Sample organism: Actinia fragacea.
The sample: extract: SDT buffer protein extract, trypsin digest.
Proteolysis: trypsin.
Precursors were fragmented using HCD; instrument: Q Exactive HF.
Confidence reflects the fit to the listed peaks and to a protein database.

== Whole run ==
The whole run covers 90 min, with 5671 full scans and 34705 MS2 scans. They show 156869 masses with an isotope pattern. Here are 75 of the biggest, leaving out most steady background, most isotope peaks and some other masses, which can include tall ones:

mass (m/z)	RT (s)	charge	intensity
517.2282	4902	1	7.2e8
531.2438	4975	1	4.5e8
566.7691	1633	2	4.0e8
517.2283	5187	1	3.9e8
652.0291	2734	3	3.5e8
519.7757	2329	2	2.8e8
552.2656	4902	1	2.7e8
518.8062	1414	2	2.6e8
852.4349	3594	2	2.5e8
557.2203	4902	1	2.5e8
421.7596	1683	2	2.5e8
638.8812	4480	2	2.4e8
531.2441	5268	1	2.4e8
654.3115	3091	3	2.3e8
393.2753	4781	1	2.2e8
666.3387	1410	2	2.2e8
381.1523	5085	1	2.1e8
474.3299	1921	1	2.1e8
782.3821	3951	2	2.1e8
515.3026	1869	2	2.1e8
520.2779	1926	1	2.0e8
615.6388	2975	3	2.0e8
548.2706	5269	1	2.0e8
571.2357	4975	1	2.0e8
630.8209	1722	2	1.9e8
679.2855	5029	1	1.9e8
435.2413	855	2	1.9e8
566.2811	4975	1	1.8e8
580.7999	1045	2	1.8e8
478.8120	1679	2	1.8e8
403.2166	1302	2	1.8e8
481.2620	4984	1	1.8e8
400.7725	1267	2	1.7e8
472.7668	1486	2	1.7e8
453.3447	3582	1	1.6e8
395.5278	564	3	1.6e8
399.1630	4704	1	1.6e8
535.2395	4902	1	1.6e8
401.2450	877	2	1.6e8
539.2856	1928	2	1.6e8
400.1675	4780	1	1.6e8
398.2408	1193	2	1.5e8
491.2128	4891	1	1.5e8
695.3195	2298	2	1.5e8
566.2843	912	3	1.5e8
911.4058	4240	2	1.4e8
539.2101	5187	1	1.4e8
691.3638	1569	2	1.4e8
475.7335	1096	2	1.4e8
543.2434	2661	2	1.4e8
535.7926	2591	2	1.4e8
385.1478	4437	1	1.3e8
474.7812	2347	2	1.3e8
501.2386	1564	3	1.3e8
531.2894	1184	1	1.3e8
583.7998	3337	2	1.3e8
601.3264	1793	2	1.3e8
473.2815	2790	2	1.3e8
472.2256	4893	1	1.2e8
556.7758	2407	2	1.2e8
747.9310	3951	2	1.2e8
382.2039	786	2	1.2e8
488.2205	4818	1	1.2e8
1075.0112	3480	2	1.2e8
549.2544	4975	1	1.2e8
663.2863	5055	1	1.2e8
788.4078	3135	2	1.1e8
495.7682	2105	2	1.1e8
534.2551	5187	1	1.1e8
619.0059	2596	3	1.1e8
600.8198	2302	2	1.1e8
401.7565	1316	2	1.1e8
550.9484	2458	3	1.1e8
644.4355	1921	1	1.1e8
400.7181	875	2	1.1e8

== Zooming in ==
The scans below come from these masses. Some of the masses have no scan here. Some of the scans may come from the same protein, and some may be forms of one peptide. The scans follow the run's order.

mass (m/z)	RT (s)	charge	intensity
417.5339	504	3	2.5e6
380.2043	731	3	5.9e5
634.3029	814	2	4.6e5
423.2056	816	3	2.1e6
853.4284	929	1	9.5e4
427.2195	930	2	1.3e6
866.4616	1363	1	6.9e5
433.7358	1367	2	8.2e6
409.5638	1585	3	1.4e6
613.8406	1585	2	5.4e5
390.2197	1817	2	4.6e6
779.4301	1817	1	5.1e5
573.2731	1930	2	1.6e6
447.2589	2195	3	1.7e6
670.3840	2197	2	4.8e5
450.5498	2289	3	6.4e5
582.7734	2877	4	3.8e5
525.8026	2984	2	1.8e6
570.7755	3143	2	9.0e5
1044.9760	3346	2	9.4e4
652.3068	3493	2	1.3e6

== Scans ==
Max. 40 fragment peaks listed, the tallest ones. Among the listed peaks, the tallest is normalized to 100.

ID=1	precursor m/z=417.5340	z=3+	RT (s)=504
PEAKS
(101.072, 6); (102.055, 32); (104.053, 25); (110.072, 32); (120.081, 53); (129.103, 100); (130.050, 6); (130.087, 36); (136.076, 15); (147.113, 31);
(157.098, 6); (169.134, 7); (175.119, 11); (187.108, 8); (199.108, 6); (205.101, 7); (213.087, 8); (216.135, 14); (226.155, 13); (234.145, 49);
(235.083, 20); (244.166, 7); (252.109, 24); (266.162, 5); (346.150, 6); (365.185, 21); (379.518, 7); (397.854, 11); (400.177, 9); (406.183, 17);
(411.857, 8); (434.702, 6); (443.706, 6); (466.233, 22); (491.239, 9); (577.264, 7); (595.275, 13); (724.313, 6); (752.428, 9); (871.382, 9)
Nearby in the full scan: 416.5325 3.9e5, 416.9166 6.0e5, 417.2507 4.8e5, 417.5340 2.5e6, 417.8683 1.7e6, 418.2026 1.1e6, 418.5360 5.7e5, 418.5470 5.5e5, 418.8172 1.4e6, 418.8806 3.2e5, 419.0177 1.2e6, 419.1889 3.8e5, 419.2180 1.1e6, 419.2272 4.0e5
Annotated peaks:
imm E	102.055
imm M	104.053
imm H	110.072
imm F	120.081
y1-H2O	129.103
y1-NH3	130.087
y1	147.113
y2-H2O	216.135
y2	234.145
b2-NH3	235.083
b2	252.109
HK internal	266.162
y3	365.185
y9^3	379.518
p-NH3^3	411.857
b7-H2O^2	434.702
b7^2	443.706
y4	466.233
y8-H2O^2	491.239
y5-H2O	577.264
y5	595.275
y6	724.313
y7	871.382
Proposed peptides:
  NHKFEETMSK	99%

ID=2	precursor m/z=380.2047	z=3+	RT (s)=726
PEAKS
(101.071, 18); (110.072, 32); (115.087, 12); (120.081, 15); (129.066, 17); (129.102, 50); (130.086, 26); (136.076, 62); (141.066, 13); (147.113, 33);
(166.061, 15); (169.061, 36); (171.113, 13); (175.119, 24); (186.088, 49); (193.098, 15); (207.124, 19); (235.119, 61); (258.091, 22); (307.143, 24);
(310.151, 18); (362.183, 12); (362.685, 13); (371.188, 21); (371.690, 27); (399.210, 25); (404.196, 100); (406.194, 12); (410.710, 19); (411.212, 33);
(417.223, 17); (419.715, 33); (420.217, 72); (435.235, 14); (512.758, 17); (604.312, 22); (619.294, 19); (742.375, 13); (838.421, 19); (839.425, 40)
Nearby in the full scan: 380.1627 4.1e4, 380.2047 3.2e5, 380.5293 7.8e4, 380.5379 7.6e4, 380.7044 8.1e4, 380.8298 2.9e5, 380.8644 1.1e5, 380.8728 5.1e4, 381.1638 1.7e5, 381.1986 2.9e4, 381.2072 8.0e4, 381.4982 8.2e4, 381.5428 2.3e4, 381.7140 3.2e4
Annotated peaks:
imm Q	101.071
imm H	110.072
y1-H2O	129.102
y1-NH3	130.086
y1	147.113
b2	171.113
y2	307.143
y6-H2O^2	362.183
y6-H2O^2+i	362.685
y6^2	371.188
y6^2+i	371.690
y3	404.196
y7-H2O^2	410.710
y7-H2O^2+i	411.212
y7^2	419.715
y7^2+i	420.217
PHTV internal	435.235
y5	604.312
y7	838.421
y7+i	839.425
Proposed peptides:
  LGQPHTVPC(cam)K with an M+2 precursor	99%

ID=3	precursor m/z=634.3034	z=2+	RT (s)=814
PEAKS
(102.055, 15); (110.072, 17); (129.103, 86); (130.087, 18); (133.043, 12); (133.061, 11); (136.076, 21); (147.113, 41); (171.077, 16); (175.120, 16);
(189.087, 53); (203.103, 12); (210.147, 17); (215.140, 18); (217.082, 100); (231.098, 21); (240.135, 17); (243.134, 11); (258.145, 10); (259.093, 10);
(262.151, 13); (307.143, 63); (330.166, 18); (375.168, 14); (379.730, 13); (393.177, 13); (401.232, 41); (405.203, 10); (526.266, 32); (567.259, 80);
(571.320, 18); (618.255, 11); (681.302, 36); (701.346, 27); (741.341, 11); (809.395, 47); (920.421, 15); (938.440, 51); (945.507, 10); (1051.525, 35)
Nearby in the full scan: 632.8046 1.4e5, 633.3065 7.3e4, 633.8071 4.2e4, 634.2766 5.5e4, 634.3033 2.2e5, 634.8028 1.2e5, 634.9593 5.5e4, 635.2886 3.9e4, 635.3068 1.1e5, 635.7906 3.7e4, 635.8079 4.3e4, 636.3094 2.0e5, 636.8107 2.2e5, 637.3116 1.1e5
Annotated peaks:
imm E	102.055
y1-H2O	129.103
y1-NH3	130.087
imm C(cam)	133.043
imm Y	136.076
y1	147.113
a2	189.087
EI-CO internal	215.140
b2	217.082
EK-H2O internal	240.135
EI internal	243.134
EK internal	258.145
y2	307.143
b3	330.166
NPY internal	375.168
y6^2	405.203
y8^2	526.266
y4	567.259
y5	681.302
b6	701.346
y6	809.395
y7-H2O	920.421
y7	938.440
y8	1051.525
Proposed peptides:
  SEIEKNPYC(cam)K	99%

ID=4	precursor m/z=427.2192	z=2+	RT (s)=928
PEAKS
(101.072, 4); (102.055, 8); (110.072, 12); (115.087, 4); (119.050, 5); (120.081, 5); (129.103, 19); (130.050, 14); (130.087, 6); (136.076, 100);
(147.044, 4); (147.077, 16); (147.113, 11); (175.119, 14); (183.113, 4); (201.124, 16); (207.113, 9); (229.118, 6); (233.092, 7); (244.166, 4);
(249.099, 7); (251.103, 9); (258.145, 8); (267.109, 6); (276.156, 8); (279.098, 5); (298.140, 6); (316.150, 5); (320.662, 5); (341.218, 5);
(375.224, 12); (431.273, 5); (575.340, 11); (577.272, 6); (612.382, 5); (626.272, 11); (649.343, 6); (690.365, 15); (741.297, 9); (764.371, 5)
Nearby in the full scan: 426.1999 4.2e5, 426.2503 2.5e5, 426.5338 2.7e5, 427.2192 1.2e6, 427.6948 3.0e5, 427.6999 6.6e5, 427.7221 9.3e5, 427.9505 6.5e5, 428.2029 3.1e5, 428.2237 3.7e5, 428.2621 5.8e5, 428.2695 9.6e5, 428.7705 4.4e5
Annotated peaks:
imm E	102.055
y1-H2O	129.103
y1-NH3	130.087
imm Y	136.076
y1	147.113
TV-H2O internal	183.113
TV internal	201.124
VE internal	229.118
a2	251.103
y2-H2O	258.145
y2	276.156
b2	279.098
DTV-H2O internal	298.140
DTV internal	316.150
y3	375.224
y5	575.340
y6	690.365
Proposed peptides:
  YDTVVEK	98%

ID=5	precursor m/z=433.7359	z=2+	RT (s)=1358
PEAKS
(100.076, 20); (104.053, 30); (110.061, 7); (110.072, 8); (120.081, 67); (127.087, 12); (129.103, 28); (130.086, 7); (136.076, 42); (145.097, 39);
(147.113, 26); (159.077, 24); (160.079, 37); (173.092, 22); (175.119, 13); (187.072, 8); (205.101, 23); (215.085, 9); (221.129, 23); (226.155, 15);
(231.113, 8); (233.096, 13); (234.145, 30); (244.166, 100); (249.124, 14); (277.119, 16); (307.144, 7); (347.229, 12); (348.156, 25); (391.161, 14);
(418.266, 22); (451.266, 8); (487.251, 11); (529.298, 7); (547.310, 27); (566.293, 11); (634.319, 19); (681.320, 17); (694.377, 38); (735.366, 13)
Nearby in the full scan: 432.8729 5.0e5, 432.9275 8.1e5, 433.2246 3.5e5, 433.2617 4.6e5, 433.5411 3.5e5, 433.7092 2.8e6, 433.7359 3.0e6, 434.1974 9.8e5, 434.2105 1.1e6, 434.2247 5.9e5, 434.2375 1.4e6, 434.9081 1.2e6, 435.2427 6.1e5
Annotated peaks:
imm F	120.081
y1-H2O	129.103
y1-NH3	130.086
a2	145.097
y1	147.113
b2	173.092
y2	234.145
y3	347.229
FEA internal	348.156
y4	418.266
y5-H2O	529.298
y5	547.310
y6	694.377
Proposed peptides:
  ATFEAISK	99%

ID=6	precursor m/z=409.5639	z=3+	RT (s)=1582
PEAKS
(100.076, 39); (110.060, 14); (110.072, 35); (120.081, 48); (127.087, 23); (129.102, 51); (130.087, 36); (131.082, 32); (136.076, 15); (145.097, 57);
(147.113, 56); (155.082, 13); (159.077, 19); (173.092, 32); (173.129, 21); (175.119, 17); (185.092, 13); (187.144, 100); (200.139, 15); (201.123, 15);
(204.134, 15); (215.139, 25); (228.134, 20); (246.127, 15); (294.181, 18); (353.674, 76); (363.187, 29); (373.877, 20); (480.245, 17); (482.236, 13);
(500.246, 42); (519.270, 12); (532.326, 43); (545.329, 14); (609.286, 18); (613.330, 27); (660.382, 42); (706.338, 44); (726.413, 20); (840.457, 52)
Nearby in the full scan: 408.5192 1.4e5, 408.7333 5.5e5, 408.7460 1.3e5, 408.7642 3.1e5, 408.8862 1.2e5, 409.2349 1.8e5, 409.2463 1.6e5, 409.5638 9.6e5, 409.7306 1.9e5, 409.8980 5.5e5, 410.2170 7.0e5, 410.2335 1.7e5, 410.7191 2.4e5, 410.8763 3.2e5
Annotated peaks:
imm H	110.072
y1-H2O	129.102
y1-NH3	130.087
a2	145.097
y1	147.113
b2-H2O	155.082
b2	173.092
y3	363.187
y4-H2O	482.236
y4	500.246
y5	613.330
y6	726.413
y7	840.457
Proposed peptides:
  ATTLNLLHSEK	99%

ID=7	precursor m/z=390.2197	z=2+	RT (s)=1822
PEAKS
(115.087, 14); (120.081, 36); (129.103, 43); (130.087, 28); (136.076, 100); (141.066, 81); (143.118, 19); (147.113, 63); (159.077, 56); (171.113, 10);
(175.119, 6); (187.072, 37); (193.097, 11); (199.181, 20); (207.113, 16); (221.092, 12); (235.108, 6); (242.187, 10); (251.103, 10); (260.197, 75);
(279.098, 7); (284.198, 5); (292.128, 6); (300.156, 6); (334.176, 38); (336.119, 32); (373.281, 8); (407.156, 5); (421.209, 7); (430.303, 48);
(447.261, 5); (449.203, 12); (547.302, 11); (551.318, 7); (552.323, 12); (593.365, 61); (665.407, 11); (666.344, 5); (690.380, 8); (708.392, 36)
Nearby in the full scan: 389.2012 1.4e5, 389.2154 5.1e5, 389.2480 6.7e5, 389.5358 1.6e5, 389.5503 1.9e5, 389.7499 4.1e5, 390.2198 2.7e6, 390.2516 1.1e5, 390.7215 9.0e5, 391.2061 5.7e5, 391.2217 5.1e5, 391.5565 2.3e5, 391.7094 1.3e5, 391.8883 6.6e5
Annotated peaks:
y1-H2O	129.103
y1-NH3	130.087
imm Y	136.076
GI-CO internal	143.118
y1	147.113
a2	159.077
GI internal	171.113
b2	187.072
YG-CO internal	193.097
YG internal	221.092
y2-H2O	242.187
DY-CO internal	251.103
y2	260.197
DY internal	279.098
GIL internal	284.198
YGI internal	334.176
DYG internal	336.119
y3	373.281
b4	407.156
y4	430.303
YGIL internal	447.261
DYGI internal	449.203
y5	593.365
y6-H2O	690.380
y6	708.392
Proposed peptides:
  ADYGILK	99%

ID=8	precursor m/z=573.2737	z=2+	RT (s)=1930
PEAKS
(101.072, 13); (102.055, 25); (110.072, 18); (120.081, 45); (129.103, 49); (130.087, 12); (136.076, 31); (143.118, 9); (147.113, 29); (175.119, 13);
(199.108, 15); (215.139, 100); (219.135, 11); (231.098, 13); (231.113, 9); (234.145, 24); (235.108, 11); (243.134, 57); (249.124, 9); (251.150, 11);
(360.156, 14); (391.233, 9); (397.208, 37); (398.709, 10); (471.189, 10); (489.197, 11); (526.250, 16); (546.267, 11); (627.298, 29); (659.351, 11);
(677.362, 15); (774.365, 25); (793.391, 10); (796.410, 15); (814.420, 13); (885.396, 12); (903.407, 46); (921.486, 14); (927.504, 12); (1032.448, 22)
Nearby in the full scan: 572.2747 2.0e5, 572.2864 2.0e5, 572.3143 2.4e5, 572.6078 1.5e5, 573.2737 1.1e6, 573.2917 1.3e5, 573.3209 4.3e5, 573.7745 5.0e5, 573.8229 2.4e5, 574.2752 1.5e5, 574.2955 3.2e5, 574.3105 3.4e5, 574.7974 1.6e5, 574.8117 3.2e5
Annotated peaks:
imm E	102.055
imm F	120.081
y1-H2O	129.103
y1-NH3	130.087
imm Y	136.076
y1	147.113
a2	215.139
TE internal	231.098
FT-H2O internal	231.113
y2	234.145
b2	243.134
FT internal	249.124
y3	397.208
y4	526.250
y5	627.298
y6	774.365
y7-H2O	885.396
y7	903.407
y8	1032.448
Proposed peptides:
  LEEFTEYSK	99%

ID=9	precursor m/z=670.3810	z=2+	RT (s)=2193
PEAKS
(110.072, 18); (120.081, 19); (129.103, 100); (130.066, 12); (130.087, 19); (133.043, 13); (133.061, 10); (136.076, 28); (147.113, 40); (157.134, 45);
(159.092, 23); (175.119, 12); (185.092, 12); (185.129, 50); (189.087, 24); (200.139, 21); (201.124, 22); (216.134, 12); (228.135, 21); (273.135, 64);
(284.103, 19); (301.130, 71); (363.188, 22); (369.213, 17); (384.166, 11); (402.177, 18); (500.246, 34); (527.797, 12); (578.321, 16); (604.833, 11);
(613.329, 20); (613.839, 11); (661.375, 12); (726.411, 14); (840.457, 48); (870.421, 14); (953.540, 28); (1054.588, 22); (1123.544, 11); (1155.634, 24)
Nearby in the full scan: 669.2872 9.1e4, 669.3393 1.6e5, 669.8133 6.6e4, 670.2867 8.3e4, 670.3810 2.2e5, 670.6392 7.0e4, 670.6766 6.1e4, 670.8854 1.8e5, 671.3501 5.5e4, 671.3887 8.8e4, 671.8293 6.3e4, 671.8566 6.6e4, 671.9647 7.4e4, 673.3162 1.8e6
Relative to scan 6, this peptide measures about 113.08 Da heavier. Shared peaks include scan 6's y1, y3, y4, y5, y6 and y7.
Annotated peaks:
imm H	110.072
y1-H2O	129.103
y1-NH3	130.087
y1	147.113
a2	157.134
b2	185.129
LN-CO internal	200.139
LN internal	228.135
y3	363.188
b4-H2O	369.213
y4	500.246
y9^2	527.797
y10^2	578.321
y11-H2O^2	604.833
y5	613.329
y11^2	613.839
p-H2O^2	661.375
y6	726.411
y7	840.457
y8	953.540
y9	1054.588
y10	1155.634
Proposed peptides:
  LATTLNLLHSEK	99%

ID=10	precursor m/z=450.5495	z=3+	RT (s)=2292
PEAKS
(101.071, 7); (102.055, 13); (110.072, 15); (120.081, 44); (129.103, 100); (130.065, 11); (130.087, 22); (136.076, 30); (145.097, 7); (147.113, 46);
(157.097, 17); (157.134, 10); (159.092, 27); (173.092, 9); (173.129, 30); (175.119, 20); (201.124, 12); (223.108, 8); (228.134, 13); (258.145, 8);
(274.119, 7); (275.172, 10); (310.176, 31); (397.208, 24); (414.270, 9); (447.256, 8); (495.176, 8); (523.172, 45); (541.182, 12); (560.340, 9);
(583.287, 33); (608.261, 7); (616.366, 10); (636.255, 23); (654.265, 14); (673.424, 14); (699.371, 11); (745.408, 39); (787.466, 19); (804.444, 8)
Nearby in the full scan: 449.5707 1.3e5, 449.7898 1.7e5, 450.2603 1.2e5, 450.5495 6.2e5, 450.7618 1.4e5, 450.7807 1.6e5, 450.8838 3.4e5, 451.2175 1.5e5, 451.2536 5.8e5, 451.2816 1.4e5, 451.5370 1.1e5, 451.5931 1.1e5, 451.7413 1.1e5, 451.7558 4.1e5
Annotated peaks:
a1	102.055
imm H	110.072
y1-H2O	129.103
y1-NH3	130.087
imm Y	136.076
y1	147.113
imm W	159.092
NL internal	228.134
WS internal	274.119
y2	310.176
y3	397.208
b4-H2O	523.172
b4	541.182
y4	583.287
b5-H2O	636.255
b5	654.265
Proposed peptides:
  EC(cam)HNLLWSYK	99%

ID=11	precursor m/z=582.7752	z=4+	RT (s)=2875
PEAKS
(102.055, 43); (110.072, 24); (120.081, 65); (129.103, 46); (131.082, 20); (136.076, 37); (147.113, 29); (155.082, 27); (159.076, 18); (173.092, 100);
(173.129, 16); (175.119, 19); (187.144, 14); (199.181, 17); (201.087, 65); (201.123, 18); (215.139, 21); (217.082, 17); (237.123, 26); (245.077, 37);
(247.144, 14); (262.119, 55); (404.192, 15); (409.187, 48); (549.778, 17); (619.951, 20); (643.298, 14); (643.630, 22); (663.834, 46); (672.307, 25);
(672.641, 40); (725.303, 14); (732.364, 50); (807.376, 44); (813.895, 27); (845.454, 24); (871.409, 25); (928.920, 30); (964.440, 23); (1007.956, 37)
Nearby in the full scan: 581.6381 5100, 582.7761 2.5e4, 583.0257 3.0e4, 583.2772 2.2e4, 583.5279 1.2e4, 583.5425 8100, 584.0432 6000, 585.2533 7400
Annotated peaks:
imm E	102.055
imm H	110.072
SA-CO internal	131.082
imm Y	136.076
SA internal	159.076
a2	173.092
LS-CO internal	173.129
y1	175.119
b2	201.087
LS internal	201.123
y8^2	549.778
y15^3	643.298
y15^3+i	643.630
y10^2	663.834
y16^3	672.307
y16^3+i	672.641
y11^2	732.364
y12^2	813.895
y13^2	871.409
y14^2	928.920
y15^2	964.440
y16^2	1007.956
Proposed peptides:
  AELSADDYHLDRPLYYAC(cam)R	99%

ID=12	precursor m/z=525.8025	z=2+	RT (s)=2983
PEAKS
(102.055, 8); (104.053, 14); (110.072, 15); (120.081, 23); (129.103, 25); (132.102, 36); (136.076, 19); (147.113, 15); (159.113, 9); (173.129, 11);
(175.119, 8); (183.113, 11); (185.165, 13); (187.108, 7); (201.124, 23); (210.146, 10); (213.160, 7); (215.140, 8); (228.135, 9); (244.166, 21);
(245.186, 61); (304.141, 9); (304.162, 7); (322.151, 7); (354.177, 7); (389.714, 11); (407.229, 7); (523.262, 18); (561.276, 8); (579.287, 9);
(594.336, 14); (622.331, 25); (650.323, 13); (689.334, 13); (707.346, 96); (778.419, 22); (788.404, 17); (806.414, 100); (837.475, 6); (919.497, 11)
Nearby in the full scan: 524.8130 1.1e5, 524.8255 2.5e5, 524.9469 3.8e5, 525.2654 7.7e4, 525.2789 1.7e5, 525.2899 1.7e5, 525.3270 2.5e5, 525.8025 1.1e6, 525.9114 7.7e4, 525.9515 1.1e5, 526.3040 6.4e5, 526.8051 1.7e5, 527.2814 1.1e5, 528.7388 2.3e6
Annotated peaks:
imm H	110.072
y1	132.102
SL-CO internal	173.129
SL-H2O internal	183.113
VL-CO internal	185.165
SL internal	201.124
VL internal	213.160
AGV internal	228.135
y2	245.186
b3-H2O	304.141
b3	322.151
b8^2	354.177
b6-H2O	561.276
b6	579.287
a7	622.331
b7	650.323
b8-H2O	689.334
b8	707.346
a9	778.419
b9-H2O	788.404
b9	806.414
b10	919.497
Proposed peptides:
  SPHGSLAGVLL	99%

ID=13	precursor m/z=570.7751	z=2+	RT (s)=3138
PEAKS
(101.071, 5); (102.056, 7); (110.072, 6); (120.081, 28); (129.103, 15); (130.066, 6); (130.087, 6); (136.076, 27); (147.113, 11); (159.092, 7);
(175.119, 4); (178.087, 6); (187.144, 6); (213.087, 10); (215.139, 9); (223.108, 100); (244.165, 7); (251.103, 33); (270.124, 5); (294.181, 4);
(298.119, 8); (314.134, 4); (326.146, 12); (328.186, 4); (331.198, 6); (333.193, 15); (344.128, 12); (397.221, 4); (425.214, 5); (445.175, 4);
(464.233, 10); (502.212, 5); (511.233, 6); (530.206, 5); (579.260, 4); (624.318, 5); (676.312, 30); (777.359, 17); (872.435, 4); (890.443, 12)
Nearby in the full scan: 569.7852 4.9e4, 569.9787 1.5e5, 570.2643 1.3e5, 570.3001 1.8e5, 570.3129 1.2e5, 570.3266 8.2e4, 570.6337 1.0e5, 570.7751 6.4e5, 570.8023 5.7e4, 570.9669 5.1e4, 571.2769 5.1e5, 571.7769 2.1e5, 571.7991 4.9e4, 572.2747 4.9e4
Annotated peaks:
y1-H2O	129.103
y1-NH3	130.087
imm Y	136.076
y1	147.113
imm W	159.092
LT-CO internal	187.144
PD internal	213.087
LT internal	215.139
a2	223.108
b2	251.103
TPD internal	314.134
y2	333.193
PDM internal	344.128
TPDM internal	445.175
y3	464.233
PDMW internal	530.206
y4	579.260
y5	676.312
y6	777.359
y7-H2O	872.435
y7	890.443
Proposed peptides:
  SYLTPDMWK	99%

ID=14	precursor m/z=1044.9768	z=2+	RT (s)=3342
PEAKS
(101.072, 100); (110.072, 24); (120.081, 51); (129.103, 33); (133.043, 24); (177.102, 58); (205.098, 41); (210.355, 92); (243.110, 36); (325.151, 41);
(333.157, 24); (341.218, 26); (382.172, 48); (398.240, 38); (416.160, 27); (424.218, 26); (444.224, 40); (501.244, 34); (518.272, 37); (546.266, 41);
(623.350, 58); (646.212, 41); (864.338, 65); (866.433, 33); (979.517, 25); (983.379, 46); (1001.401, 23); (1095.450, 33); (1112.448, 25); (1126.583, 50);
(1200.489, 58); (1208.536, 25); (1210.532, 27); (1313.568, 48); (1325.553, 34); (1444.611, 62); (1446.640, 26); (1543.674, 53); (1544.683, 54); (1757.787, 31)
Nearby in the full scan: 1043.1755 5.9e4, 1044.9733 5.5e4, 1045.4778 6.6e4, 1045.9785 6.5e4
Annotated peaks:
imm Q	101.072
imm H	110.072
imm F	120.081
imm C(cam)	133.043
a2	177.102
b2	205.098
QGG internal	243.110
b3	333.157
PSC(cam)A internal	416.160
MLAQ internal	444.224
a6	518.272
b6	546.266
PSC(cam)ADD internal	646.212
y8	864.338
y9-H2O	983.379
y9	1001.401
y10-NH3	1112.448
y11	1200.489
y12	1313.568
y13	1444.611
y14	1543.674
y14+i	1544.683
Proposed peptides:
  GFQGGVVMLAQHPSC(cam)ADDIS	90%

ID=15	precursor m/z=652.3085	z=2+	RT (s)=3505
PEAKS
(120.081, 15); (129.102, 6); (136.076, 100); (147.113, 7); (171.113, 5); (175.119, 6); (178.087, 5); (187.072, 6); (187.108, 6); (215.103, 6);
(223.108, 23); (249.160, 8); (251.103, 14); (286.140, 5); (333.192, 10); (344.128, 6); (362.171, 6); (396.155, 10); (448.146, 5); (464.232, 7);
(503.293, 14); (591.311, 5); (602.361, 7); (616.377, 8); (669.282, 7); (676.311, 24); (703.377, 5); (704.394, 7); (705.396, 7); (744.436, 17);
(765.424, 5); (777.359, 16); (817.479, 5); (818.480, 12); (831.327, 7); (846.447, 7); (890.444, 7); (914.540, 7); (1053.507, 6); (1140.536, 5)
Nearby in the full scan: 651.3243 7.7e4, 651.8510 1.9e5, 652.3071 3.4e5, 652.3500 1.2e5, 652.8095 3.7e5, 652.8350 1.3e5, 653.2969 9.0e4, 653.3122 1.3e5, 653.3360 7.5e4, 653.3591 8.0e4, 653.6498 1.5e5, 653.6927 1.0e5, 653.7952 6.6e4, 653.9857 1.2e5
Against scan 13, the neutral mass is about 163.07 Da heavier. Shared peaks include scan 13's y1, y2, y3, y5, y6 and y7.
Annotated peaks:
y1-H2O	129.102
imm Y	136.076
y1	147.113
a2	223.108
b2	251.103
y2	333.192
PDM internal	344.128
b3-H2O	396.155
y3	464.232
y5	676.311
y6	777.359
y7	890.444
y8	1053.507
y9	1140.536
Proposed peptides:
  YSYLTPDMWK	99%

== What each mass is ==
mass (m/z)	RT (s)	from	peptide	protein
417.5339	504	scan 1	NHKFEETMSK	Golgi apparatus protein 1-like isoform X1 (A0A6P8HIS0)
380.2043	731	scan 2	LGQPHTVPC(cam)K with an M+2 precursor	Small ribosomal subunit protein uS5 (A0A6P8HCJ6)
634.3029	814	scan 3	SEIEKNPYC(cam)K	Golgi apparatus protein 1-like isoform X1 (A0A6P8HIS0)
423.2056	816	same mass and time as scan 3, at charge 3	SEIEKNPYC(cam)K	Golgi apparatus protein 1-like isoform X1 (A0A6P8HIS0)
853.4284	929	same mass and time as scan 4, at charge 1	YDTVVEK	aldehyde dehydrogenase (NAD(+)) (A0A6P8I715)
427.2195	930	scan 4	YDTVVEK	aldehyde dehydrogenase (NAD(+)) (A0A6P8I715)
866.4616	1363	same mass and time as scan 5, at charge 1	ATFEAISK	Small ribosomal subunit protein uS5 (A0A6P8HCJ6)
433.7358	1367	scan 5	ATFEAISK	Small ribosomal subunit protein uS5 (A0A6P8HCJ6)
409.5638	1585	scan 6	ATTLNLLHSEK	Eukaryotic translation initiation factor 3 subunit J (A0A6P8IIF1)
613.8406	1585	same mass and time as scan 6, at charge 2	ATTLNLLHSEK	Eukaryotic translation initiation factor 3 subunit J (A0A6P8IIF1)
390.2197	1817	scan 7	ADYGILK	Golgi apparatus protein 1-like isoform X1 (A0A6P8HIS0)
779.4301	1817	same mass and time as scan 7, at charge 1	ADYGILK	Golgi apparatus protein 1-like isoform X1 (A0A6P8HIS0)
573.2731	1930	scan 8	LEEFTEYSK	Eukaryotic translation initiation factor 3 subunit J (A0A6P8IIF1)
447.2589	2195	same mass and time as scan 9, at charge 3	LATTLNLLHSEK	Eukaryotic translation initiation factor 3 subunit J (A0A6P8IIF1)
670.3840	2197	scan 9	LATTLNLLHSEK	Eukaryotic translation initiation factor 3 subunit J (A0A6P8IIF1)
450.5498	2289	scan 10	EC(cam)HNLLWSYK	Golgi apparatus protein 1-like isoform X1 (A0A6P8HIS0)
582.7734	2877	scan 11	AELSADDYHLDRPLYYAC(cam)R	Golgi apparatus protein 1-like isoform X1 (A0A6P8HIS0)
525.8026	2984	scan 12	SPHGSLAGVLL	Golgi apparatus protein 1-like isoform X1 (A0A6P8HIS0)
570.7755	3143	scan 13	SYLTPDMWK	Small ribosomal subunit protein uS5 (A0A6P8HCJ6)
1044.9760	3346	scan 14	GFQGGVVMLAQHPSC(cam)ADDIS	Golgi apparatus protein 1-like isoform X1 (A0A6P8HIS0)
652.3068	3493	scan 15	YSYLTPDMWK	Small ribosomal subunit protein uS5 (A0A6P8HCJ6)

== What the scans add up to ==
- Scans 1, 3, 7, 10, 11, 12 and 14: 7 peptides of Golgi apparatus protein 1-like isoform X1 (LOC116292546, A0A6P8HIS0, Actinia tenebrosa). These scans cover residues 88-107, 137-146, 165-174, 276-294, 317-326, 345-351 and 372-382 of its 1141 residues.
- Scans 2, 5, 13 and 15: 4 peptides of Small ribosomal subunit protein uS5 (LOC116291172, A0A6P8HCJ6, Actinia tenebrosa). These scans cover residues 158-167, 223-230 and 232-241 of its 276 residues.
- Scans 6, 8 and 9: 3 peptides of Eukaryotic translation initiation factor 3 subunit J (LOC116301515, A0A6P8IIF1, Actinia tenebrosa). These scans cover residues 155-163 and 201-212 of its 257 residues.